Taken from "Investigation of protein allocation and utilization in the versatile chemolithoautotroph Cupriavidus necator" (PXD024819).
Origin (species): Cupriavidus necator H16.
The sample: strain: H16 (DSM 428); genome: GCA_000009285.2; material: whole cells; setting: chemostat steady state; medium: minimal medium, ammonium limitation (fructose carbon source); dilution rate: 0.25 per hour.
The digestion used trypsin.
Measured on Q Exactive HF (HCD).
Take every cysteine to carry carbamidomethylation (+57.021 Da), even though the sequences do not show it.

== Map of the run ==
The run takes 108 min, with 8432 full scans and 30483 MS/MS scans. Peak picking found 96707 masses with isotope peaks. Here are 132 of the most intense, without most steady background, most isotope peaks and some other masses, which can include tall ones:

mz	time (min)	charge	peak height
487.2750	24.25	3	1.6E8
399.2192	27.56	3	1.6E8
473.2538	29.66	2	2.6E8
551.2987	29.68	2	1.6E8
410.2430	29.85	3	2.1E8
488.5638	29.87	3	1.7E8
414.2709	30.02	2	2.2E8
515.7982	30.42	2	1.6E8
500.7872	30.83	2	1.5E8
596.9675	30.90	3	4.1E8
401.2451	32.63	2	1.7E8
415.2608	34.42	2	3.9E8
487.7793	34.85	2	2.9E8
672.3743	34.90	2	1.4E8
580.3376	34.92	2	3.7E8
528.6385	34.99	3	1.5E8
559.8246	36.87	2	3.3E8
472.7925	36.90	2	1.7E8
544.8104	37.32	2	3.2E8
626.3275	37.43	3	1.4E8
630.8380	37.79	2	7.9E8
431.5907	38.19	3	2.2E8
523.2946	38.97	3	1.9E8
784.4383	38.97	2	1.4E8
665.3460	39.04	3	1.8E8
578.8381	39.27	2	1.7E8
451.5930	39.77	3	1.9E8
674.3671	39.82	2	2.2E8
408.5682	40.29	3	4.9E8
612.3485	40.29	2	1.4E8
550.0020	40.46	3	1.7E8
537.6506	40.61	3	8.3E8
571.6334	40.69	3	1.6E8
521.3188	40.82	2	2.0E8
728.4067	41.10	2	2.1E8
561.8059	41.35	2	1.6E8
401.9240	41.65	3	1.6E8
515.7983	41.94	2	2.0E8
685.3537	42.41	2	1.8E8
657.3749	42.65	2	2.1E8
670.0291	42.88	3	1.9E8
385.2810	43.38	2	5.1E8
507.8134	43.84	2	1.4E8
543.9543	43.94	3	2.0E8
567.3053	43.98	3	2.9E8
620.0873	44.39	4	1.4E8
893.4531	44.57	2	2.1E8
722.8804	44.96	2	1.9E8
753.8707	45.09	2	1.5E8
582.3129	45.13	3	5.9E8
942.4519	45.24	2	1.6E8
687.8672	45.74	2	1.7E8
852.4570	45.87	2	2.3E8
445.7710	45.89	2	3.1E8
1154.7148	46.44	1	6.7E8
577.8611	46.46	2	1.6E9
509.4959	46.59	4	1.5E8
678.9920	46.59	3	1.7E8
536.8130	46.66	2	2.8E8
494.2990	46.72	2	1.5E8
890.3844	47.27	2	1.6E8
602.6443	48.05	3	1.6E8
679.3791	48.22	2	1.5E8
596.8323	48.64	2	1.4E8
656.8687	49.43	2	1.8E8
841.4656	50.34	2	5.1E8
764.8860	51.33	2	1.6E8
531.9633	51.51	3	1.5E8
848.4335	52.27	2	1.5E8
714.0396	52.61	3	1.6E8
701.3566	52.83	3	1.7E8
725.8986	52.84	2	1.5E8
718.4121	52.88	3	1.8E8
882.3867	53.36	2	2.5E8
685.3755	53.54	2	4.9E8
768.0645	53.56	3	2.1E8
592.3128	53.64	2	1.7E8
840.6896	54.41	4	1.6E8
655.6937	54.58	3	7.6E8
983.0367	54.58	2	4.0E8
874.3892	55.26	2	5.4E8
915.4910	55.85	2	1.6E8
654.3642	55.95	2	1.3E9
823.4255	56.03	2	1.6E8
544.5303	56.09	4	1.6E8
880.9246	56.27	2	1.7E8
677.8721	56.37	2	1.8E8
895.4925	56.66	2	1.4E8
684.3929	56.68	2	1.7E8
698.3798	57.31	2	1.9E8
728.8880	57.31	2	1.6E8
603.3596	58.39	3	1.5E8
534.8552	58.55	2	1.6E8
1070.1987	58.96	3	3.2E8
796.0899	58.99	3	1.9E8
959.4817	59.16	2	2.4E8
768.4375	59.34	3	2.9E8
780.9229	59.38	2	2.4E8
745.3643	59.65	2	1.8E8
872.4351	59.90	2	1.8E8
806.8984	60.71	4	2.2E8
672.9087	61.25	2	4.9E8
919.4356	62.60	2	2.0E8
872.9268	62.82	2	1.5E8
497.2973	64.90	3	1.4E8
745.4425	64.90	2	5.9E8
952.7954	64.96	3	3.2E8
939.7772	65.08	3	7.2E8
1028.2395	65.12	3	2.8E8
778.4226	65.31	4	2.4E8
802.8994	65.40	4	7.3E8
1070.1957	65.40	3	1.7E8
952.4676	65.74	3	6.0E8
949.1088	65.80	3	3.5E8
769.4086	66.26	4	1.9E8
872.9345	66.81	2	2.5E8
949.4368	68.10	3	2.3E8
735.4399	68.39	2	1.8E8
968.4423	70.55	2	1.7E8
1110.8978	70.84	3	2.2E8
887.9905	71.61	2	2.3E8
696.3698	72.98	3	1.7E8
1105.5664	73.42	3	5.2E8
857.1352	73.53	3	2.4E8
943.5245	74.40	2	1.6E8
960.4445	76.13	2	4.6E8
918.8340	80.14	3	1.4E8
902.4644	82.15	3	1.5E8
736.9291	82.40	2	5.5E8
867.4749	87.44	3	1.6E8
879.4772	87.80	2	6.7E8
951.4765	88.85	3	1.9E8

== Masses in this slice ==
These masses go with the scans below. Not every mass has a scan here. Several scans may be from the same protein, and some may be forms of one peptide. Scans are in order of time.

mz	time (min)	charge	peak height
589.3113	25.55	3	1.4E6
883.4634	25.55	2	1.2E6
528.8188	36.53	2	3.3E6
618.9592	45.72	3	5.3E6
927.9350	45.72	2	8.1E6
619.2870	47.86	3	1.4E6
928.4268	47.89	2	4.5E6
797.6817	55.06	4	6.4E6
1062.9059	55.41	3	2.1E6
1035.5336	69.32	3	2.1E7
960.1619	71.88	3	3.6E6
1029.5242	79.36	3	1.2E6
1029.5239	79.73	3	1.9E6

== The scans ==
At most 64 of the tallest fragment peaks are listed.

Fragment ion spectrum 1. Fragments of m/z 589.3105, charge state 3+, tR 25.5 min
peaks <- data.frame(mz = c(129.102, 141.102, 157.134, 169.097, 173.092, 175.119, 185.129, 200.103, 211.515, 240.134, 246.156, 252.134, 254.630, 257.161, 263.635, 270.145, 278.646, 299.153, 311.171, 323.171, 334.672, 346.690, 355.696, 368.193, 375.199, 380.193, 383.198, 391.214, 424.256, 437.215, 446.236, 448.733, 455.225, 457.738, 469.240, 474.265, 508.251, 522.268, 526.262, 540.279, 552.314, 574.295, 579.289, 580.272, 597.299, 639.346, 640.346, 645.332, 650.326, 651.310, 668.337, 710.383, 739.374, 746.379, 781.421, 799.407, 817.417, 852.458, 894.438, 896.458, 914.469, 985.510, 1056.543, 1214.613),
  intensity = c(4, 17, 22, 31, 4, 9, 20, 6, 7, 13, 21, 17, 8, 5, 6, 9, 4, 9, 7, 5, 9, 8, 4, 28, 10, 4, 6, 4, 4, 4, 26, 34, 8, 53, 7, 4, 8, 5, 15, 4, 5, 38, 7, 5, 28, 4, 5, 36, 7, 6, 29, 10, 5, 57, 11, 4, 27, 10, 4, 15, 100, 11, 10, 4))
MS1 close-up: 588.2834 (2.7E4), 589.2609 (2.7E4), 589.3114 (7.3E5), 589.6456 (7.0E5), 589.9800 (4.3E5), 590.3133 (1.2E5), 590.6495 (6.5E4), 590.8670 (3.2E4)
Ions assigned:
914.469	y9
746.379	y7
457.738	y9++
574.295	y5
645.332	y6
448.733	y9-H2O++
169.097	internal AP
368.193	internal PAAQ
817.417	y8
446.236	y4
157.134	a2
246.156	y2
185.129	b2
141.102	internal AP-CO
252.134	internal PAT-H2O
526.262	internal PAAQSA
896.458	y9-H2O
240.134	internal APA
781.421	b9
985.510	y10
1056.543	y11
852.458	b10
375.199	y3
710.383	b8
270.145	internal PAT
175.119	y1
455.225	internal PAAQS
311.171	internal APAA
469.240	internal PATAQ
200.103	internal AQ
552.314	b6
323.171	y6++
639.346	b7
173.092	internal AT
424.256	b5
1214.613	y13
799.407	y8-H2O
278.646	y5-H2O++
540.279	internal PATAQA
Proposed sequence: LAPAAQSAAAPATAQAEAR
Probability: 99%

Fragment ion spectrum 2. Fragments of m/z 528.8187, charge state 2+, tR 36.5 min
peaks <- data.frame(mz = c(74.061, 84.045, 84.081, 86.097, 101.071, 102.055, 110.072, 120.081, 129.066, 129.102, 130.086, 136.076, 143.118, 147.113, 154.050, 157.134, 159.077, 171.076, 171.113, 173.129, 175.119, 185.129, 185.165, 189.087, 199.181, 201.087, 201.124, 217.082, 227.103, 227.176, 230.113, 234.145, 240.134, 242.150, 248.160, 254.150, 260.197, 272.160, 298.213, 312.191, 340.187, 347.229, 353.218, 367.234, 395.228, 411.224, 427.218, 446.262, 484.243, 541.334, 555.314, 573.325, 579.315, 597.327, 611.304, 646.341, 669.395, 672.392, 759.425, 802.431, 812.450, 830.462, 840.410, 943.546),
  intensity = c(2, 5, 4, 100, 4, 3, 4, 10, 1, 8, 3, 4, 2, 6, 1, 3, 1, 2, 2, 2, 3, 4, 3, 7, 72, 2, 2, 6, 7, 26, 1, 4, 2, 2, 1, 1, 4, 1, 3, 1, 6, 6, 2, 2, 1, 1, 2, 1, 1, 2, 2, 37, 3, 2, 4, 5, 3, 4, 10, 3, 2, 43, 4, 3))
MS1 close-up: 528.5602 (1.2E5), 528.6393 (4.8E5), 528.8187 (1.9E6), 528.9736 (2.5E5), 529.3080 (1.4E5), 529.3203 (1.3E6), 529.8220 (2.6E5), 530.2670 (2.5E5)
Ions assigned:
86.097	immonium L/I
199.181	a2
830.462	y8
573.325	y5
227.176	b2
759.425	y7
129.102	y1-H2O
227.103	internal PE
340.187	internal PEI
147.113	y1
347.229	y3
84.045	immonium E-H2O
672.392	y6
84.081	immonium K-NH3
185.129	internal IA
234.145	y2
943.546	y9
157.134	internal IA-CO
298.213	b3
102.055	immonium E
130.086	y1-NH3
427.218	internal PEIS
367.234	b4-H2O
173.129	internal IS-CO
812.450	y8-H2O
201.124	internal IS
555.314	y5-H2O
254.150	internal IAS-H2O
272.160	internal IAS
159.077	internal AS
Proposed sequence: IIASVPEISK
Probability: 99%
Probably co-isolated: KIVAEQLGVAEADIK [z=3] - y2 260.197, y4 446.262, b5 541.334, y6 646.341, b6 669.395, y8 802.431

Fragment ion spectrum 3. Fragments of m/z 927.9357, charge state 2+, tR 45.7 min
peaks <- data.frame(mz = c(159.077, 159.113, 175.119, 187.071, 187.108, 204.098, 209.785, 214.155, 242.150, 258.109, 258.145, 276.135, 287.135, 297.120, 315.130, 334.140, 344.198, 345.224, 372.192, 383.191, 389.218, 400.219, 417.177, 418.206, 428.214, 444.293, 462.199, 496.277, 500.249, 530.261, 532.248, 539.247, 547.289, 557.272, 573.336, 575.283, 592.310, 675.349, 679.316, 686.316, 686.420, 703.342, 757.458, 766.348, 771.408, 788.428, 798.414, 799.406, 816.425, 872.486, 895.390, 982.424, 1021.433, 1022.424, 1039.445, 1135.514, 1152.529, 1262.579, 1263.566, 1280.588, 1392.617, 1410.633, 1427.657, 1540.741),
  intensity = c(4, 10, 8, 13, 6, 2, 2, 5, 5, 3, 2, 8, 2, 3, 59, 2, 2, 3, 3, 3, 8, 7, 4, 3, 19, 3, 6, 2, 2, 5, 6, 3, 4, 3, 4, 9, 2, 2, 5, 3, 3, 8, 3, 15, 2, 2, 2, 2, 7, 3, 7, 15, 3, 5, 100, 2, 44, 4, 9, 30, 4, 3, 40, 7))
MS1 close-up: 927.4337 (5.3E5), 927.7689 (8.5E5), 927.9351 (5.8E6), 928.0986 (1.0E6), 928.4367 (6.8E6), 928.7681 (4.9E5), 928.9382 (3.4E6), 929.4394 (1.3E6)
Ions assigned:
1039.445	y9
315.130	b3
1152.529	y10
1427.657	y12
1280.588	y11
428.214	b4
982.424	y8
766.348	y6
187.071	b2
1263.566	y11-NH3
575.283	b5
175.119	y1
703.342	b6
389.218	internal QIF
276.135	internal FQ
400.219	a4
1540.741	y13
895.390	y7
816.425	b7
532.248	y4
214.155	internal QI-CO
242.150	internal QI
1022.424	y9-NH3
679.316	y5
547.289	a5
159.077	a2
1262.579	y11-H2O
1021.433	y9-H2O
1410.633	y12-NH3
418.206	y3
258.109	internal EQ
557.272	b5-H2O
297.120	b3-H2O
686.316	b6-NH3
788.428	a7
799.406	b7-NH3
675.349	a6
287.135	a3
798.414	b7-H2O
258.145	internal IGS
Proposed sequence: GEQIFQIGSESFNNER
Probability: 99%

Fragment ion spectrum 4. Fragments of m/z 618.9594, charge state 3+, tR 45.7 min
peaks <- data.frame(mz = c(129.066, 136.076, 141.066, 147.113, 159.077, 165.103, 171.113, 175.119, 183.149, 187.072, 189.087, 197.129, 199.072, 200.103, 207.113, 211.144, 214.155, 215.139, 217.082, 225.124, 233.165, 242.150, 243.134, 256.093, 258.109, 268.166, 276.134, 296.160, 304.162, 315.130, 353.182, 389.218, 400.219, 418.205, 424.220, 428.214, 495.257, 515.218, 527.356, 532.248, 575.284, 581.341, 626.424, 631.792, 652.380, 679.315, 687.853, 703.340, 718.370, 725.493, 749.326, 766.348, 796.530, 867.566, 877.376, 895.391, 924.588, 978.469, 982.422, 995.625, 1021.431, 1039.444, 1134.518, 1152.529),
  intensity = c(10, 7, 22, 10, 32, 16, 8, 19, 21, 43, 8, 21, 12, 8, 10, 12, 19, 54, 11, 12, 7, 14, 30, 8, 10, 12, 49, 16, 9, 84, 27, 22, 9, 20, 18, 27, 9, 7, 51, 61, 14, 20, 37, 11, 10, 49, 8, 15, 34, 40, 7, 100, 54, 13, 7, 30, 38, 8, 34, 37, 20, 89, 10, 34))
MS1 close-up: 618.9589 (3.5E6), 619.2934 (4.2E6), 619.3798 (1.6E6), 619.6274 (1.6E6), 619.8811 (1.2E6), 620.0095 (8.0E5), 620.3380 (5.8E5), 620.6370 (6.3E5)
Same neutral mass as scan 3, at another charge and at about the same time. Recurring here: scan 3's y3, y4, y5, y6, y7, y8, y9 and y10.
Ions assigned:
766.348	y6
1039.444	y9
315.130	b3
532.248	y4
679.315	y5
276.134	internal FQ
187.072	b2
982.422	y8
1152.529	y10
159.077	a2
895.391	y7
428.214	b4
389.218	internal QIF
418.205	y3
1021.431	y9-H2O
214.155	internal QI-CO
175.119	y1
703.340	b6
242.150	internal QI
575.284	b5
199.072	internal SE-H2O
631.792	y11-H2O++
217.082	internal SE
258.109	internal EQ
1134.518	y10-H2O
304.162	y2
400.219	a4
189.087	internal SE-CO
171.113	internal IG
515.218	y4-NH3
877.376	y7-H2O
749.326	y6-NH3
Proposed sequence: GEQIFQIGSESFNNER
Probability: 99%

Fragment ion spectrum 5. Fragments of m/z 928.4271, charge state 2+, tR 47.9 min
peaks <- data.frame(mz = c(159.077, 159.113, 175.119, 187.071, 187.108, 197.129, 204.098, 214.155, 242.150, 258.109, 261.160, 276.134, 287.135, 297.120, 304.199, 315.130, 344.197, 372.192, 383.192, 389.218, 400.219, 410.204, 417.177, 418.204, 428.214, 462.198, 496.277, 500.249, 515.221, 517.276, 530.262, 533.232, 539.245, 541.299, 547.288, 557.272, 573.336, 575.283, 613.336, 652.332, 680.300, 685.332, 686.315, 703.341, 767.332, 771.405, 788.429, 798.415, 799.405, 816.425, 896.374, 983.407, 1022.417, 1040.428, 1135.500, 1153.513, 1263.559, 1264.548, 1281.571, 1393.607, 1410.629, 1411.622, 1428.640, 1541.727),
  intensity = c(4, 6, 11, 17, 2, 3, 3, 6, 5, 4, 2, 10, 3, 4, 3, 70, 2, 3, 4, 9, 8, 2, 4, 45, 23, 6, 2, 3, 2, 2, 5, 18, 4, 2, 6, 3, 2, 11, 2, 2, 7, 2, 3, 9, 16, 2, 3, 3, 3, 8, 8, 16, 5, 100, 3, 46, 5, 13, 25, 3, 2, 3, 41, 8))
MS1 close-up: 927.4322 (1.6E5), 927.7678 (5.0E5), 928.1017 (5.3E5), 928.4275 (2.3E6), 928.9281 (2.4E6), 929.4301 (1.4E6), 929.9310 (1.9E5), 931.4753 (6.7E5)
Compared with scan 3, this peptide measures about 0.98 Da heavier. Shared peaks include that scan's b2, b3, b4, b5, b6, b7, y1 and y3. Shifted by that mass: that scan's y4 to 533.232, y5 to 680.300, y6 to 767.332, y7 to 896.374, y8 to 983.407.
Ions assigned:
1040.428	y9
315.130	b3
1153.513	y10
418.204	y3
1428.640	y12
1281.571	y11
428.214	b4
533.232	y4
187.071	b2
767.332	y6
983.407	y8
1264.548	y11-NH3
175.119	y1
575.283	b5
276.134	internal FQ
389.218	internal QIF
703.341	b6
816.425	b7
400.219	a4
896.374	y7
1541.727	y13
680.300	y5
214.155	internal QI-CO
547.288	a5
242.150	internal QI
1022.417	y9-H2O
1263.559	y11-H2O
159.077	a2
258.109	internal EQ
297.120	b3-H2O
557.272	b5-H2O
287.135	a3
1411.622	y12-NH3
686.315	b6-NH3
799.405	b7-NH3
788.429	a7
1135.500	y10-H2O
798.415	b7-H2O
515.221	y4-H2O
685.332	b6-H2O
261.160	internal IF
1410.629	y12-H2O
410.204	b4-H2O
517.276	internal QIFQ
Proposed sequence: GEQIFQIGSESFN(+0.98)NER
Probability: 98%

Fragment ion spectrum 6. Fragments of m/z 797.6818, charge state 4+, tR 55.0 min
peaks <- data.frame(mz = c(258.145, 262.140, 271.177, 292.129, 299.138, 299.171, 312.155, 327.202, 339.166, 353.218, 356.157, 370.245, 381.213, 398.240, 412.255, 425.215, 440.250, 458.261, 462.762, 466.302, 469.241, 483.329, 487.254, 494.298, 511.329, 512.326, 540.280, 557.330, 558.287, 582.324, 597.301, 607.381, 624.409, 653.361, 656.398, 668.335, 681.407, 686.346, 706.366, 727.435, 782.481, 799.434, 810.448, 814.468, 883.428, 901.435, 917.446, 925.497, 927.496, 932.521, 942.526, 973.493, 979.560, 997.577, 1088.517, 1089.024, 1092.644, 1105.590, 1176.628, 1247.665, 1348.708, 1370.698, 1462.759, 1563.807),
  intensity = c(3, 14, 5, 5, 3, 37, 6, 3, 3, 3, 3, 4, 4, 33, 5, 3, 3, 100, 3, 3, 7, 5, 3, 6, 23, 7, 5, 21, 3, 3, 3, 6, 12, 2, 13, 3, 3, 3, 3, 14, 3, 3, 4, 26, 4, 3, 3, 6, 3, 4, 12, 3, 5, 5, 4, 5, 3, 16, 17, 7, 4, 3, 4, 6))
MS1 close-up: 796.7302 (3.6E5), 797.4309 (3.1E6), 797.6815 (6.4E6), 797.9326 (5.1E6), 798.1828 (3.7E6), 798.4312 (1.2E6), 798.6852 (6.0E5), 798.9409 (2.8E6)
Ions assigned:
458.261	y4
299.171	b3
398.240	b4
814.468	y8
511.329	b5
557.330	y5
1176.628	y11
1105.590	y10
727.435	y7
262.140	y2
656.398	y6
942.526	y9
624.409	b6
1247.665	y12
494.298	b5-NH3
312.155	internal PVD
1563.807	y15
607.381	b6-NH3
925.497	y9-NH3
292.129	internal YQ
997.577	b11
979.560	b11-H2O
483.329	a5
271.177	a3
1462.759	y14
1348.708	y13
381.213	b4-NH3
370.245	a4
782.481	b8
440.250	y4-H2O
462.762	y9-H2O++
1092.644	b12-H2O
258.145	internal ASV
327.202	internal NIV
Proposed sequence: ANIVIIGTGGTIAGAGASVTNTAAYQSAVVPVDK with an M+1 precursor
Probability: 99%

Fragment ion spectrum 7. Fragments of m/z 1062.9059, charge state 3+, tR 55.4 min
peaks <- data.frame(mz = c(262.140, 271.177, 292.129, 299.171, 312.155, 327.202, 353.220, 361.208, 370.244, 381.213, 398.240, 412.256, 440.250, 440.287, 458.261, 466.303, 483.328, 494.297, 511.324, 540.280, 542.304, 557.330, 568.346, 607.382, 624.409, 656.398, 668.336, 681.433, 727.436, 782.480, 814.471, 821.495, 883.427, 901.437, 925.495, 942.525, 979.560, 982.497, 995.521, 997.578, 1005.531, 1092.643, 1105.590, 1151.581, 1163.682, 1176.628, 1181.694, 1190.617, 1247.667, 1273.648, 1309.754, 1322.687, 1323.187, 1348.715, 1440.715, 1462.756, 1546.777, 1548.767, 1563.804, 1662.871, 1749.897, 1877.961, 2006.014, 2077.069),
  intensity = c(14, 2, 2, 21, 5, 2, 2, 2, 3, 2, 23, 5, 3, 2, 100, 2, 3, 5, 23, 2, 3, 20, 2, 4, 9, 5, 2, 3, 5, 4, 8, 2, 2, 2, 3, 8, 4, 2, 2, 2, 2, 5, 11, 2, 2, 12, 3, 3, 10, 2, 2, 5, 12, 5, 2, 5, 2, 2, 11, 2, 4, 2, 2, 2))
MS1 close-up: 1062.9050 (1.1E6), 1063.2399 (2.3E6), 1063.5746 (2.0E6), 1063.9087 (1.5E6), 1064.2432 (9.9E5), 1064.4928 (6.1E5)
Ions assigned:
458.261	y4
511.324	b5
398.240	b4
299.171	b3
557.330	y5
262.140	y2
1176.628	y11
1563.804	y15
1105.590	y10
1247.667	y12
624.409	b6
814.471	y8
942.525	y9
1348.715	y13
1462.756	y14
1092.643	b12-H2O
656.398	y6
494.297	b5-NH3
727.436	y7
312.155	internal PVD
607.382	b6-NH3
979.560	b11-H2O
782.480	b8
1749.897	y17
483.328	a5
1181.694	b13
440.250	y4-H2O
925.495	y9-NH3
681.433	b7
370.244	a4
1877.961	y19
1163.682	b13-H2O
361.208	y3
1546.777	y15-NH3
1309.754	b15
997.578	b11
381.213	b4-NH3
2006.014	y21
327.202	internal NIV
271.177	a3
2077.069	y22
1273.648	y28-NH3++
292.129	internal YQ
1662.871	y16
821.495	b9-H2O
440.287	internal NIVI
Proposed sequence: ANIVIIGTGGTIAGAGASVTNTAAYQSAVVPVDK
Probability: 99%

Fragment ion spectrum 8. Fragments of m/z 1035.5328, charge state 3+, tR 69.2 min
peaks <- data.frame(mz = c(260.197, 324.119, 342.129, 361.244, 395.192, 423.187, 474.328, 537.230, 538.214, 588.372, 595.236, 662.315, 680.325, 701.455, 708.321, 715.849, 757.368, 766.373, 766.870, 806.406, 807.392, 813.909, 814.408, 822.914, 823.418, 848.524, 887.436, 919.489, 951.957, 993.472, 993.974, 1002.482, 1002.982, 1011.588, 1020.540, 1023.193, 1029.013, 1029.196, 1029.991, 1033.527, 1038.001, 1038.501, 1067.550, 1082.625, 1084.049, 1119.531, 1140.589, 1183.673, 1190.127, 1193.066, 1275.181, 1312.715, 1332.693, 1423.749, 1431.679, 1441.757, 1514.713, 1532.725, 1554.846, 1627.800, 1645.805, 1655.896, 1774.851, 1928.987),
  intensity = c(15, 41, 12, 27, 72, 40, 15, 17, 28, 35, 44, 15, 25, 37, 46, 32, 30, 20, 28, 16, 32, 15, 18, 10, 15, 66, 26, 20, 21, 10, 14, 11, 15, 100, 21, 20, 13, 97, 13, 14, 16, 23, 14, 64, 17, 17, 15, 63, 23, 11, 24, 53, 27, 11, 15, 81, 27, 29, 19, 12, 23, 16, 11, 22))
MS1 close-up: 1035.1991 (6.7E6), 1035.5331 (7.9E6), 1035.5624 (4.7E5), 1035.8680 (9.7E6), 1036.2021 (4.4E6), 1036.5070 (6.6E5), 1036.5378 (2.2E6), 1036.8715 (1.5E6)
Ions assigned:
1011.588	y8
1029.196	precursor-H2O+++
1441.757	y12
848.524	y7
1082.625	y9
1183.673	y10
1312.715	y11
708.321	b7-NH3
595.236	b6-NH3
324.119	b3-NH3
423.187	b4-NH3
701.455	y6
588.372	y5
715.849	b14-H2O++
807.392	b8-NH3
1532.725	b15-NH3
538.214	b5-NH3
766.870	b15-NH3++
1332.693	y24++
361.244	y3
887.436	b17-H2O++
1275.181	y23++
1038.501	b20-NH3++
1190.127	y21++
1645.805	b16-NH3
1928.987	y17
1020.540	b10-H2O
951.957	b18-H2O++
919.489	b9-H2O
766.373	b15-H2O++
1554.846	y13
1119.531	b21-H2O++
537.230	b5-H2O
1084.049	y19++
806.406	b8-H2O
1038.001	b20-H2O++
1655.896	y14
1002.982	b19-NH3++
823.418	b16-H2O++ 13C
474.328	y4
1140.589	y20++
1431.679	b14-NH3
260.197	y2
1033.527	y18++
1774.851	b17-NH3
1423.749	y12-H2O
1002.482	b19-H2O++
1193.066	b22-H2O++
822.914	b16-H2O++
Proposed sequence: QPDVDGIVITHGTDTIEETAYFLNLTLK with an M+1 precursor
Probability: 99%

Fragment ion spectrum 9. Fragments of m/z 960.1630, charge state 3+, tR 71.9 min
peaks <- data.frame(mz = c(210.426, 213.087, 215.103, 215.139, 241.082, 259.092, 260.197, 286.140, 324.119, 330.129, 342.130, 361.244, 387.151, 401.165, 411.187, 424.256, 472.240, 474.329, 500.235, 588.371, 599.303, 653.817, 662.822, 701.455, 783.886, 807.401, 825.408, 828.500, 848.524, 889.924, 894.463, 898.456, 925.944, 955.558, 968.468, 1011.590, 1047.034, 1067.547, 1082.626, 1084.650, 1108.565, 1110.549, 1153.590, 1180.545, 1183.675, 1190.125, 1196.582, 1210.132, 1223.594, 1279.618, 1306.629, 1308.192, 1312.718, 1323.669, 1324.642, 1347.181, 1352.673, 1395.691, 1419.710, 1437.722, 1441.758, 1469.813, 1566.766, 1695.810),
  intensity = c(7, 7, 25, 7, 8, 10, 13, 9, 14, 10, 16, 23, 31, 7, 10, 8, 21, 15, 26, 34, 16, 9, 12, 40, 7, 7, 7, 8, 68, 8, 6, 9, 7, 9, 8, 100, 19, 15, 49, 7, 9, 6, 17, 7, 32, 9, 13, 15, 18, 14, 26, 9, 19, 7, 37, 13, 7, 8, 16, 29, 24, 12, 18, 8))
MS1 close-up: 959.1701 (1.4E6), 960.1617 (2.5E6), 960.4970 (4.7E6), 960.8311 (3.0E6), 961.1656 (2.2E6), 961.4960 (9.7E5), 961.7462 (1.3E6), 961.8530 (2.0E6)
Ions assigned:
1011.590	y8
848.524	y7
1082.626	y9
701.455	y6
1324.642	b13
588.371	y5
1183.675	y10
387.151	b4
1437.722	b14
500.235	b5
1306.629	b13-H2O
215.103	b2
1441.758	y12
361.244	y3
472.240	a5
1312.718	y11
1223.594	b12
1566.766	b15
599.303	b6
1419.710	b14-H2O
474.329	y4
260.197	y2
662.822	b13++
259.092	internal EE
330.129	b3
1108.565	b11
1190.125	y21++
286.140	internal DGI
653.817	b13-H2O++
1695.810	b16
889.924	b17-H2O++
241.082	internal EE-H2O
215.139	internal IT
783.886	b15++
Proposed sequence: DVDGIVITHGTDTIEETAYFLNLTLK
Probability: 99%

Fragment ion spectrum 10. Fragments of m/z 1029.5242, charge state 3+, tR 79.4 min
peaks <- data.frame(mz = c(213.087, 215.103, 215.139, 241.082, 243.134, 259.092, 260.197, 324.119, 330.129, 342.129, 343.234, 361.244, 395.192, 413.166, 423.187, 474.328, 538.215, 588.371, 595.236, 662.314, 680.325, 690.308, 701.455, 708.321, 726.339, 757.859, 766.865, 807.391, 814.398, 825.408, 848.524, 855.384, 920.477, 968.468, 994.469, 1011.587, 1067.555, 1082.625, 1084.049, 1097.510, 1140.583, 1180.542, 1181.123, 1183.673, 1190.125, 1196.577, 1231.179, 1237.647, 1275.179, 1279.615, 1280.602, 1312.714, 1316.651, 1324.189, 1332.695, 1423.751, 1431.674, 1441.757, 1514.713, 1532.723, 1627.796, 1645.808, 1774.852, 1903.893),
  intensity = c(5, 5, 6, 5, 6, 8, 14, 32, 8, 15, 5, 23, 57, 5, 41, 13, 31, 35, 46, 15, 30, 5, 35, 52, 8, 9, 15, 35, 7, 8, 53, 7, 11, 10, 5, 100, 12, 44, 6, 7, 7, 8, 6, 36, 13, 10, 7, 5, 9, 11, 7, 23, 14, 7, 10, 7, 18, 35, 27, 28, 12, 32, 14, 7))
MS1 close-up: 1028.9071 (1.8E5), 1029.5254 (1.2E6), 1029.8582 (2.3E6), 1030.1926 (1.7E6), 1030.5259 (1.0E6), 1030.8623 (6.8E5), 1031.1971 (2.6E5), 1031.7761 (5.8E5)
Relative to scan 9, this peptide measures about 208.08 Da heavier. The peaks in common include scan 9's y6, y7, y8, y9, y10, y11, y12 and y21++. Moved by the same mass: that scan's b2 to 423.187 (b4 here), b3 to 538.215 (b5 here), b4 to 595.236 (b6 here), b5 to 708.321 (b7 here), b6 to 807.391 (b8 here).
Ions assigned:
1011.587	y8
395.192	a4
848.524	y7
708.321	b7
595.236	b6
1082.625	y9
423.187	b4
1183.673	y10
701.455	y6
588.371	y5
807.391	b8
1441.757	y12
1645.808	b16
324.119	b3
538.215	b5
680.325	a7
1532.723	b15
1514.713	b15-H2O
361.244	y3
1312.714	y11
1431.674	b14
766.865	b15++
260.197	y2
1774.852	b17
1316.651	b13
474.328	y4
1190.125	y21++
1627.796	b16-H2O
920.477	b9
1332.695	y24++
1275.179	y23++
757.859	b15-H2O++
330.129	internal DVD
259.092	internal EE
1140.583	y20++
1903.893	b18
814.398	b16-H2O++
1324.189	y24-NH3++
1423.751	y12-H2O
243.134	internal IE
215.139	internal IT
1084.049	y19++
1181.123	y21-H2O++
215.103	internal DV
241.082	internal EE-H2O
994.469	b19-NH3++
690.308	b7-H2O
343.234	y3-H2O
213.087	internal PD
Proposed sequence: (-17.03)-QPDVDGIVITHGTDTIEETAYFLNLTLK
Probability: 99%

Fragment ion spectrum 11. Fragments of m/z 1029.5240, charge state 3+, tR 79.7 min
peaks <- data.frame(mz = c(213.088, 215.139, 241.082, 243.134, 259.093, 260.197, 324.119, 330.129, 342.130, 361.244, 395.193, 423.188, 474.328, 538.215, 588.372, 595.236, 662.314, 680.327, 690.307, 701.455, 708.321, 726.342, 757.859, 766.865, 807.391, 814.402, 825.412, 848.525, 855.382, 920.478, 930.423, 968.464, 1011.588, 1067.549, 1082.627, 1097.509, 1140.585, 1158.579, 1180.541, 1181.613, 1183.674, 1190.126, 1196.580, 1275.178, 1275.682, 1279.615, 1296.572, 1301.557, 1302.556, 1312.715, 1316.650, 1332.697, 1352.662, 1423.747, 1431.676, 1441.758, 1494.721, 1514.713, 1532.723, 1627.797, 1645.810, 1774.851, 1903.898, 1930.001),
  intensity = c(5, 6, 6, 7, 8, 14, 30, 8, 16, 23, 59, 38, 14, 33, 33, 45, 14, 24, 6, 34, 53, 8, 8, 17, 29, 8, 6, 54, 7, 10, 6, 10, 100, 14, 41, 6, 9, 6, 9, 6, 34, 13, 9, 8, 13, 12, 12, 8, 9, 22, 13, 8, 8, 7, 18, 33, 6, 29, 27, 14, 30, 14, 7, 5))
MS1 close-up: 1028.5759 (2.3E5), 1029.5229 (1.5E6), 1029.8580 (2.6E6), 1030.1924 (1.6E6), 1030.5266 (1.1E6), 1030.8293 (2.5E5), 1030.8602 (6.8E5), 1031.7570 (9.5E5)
The same precursor as scan 10 and at about the same time. The peaks in common include that scan's y9, y10, y11, y12, y20++, y21++, y23++ and y24++.
Ions assigned:
1011.588	y8
395.193	a4
848.525	y7
708.321	b7
595.236	b6
1082.627	y9
423.188	b4
1183.674	y10
701.455	y6
588.372	y5
1441.758	y12
538.215	b5
324.119	b3
1645.810	b16
1514.713	b15-H2O
807.391	b8
1532.723	b15
680.327	a7
361.244	y3
1312.715	y11
1431.676	b14
766.865	b15++
474.328	y4
1627.797	b16-H2O
260.197	y2
1774.851	b17
1275.682	y23++ 13C
1190.126	y21++
1316.650	b13
920.478	b9
1140.585	y20++
259.093	internal EE
330.129	internal DVD
814.402	b16-H2O++
1332.697	y24++
1275.178	y23++
757.859	b15-H2O++
1423.747	y12-H2O
1903.898	b18
243.134	internal IE
215.139	internal IT
241.082	internal EE-H2O
1181.613	y21-NH3++
1158.579	b11
690.307	b7-H2O
213.088	internal PD
Proposed sequence: (-17.03)-QPDVDGIVITHGTDTIEETAYFLNLTLK
Probability: 99%

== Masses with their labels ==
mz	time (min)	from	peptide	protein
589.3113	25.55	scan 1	LAPAAQSAAAPATAQAEAR	ansA
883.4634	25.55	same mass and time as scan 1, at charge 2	LAPAAQSAAAPATAQAEAR	ansA
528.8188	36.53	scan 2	IIASVPEISK	ansA
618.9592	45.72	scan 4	GEQIFQIGSESFNNER	ansA
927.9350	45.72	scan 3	GEQIFQIGSESFNNER	ansA
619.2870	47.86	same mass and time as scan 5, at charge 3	GEQIFQIGSESFN(+0.98)NER	ansA
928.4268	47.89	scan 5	GEQIFQIGSESFN(+0.98)NER	ansA
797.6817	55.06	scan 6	ANIVIIGTGGTIAGAGASVTNTAAYQSAVVPVDK with an M+1 precursor	ansA
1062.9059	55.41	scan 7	ANIVIIGTGGTIAGAGASVTNTAAYQSAVVPVDK	ansA
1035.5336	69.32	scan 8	QPDVDGIVITHGTDTIEETAYFLNLTLK with an M+1 precursor	ansA
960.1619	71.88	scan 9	DVDGIVITHGTDTIEETAYFLNLTLK	ansA
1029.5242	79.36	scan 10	(-17.03)-QPDVDGIVITHGTDTIEETAYFLNLTLK	ansA
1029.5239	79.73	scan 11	(-17.03)-QPDVDGIVITHGTDTIEETAYFLNLTLK	ansA

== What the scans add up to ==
- Scans 1, 2, 3, 4, 5, 6, 7, 8, 9, 10 and 11: 6 peptides of Asparaginase (ansA, Q0KAG0). These scans cover residues 28-46, 48-91, 97-112 and 126-153 of its 374 residues.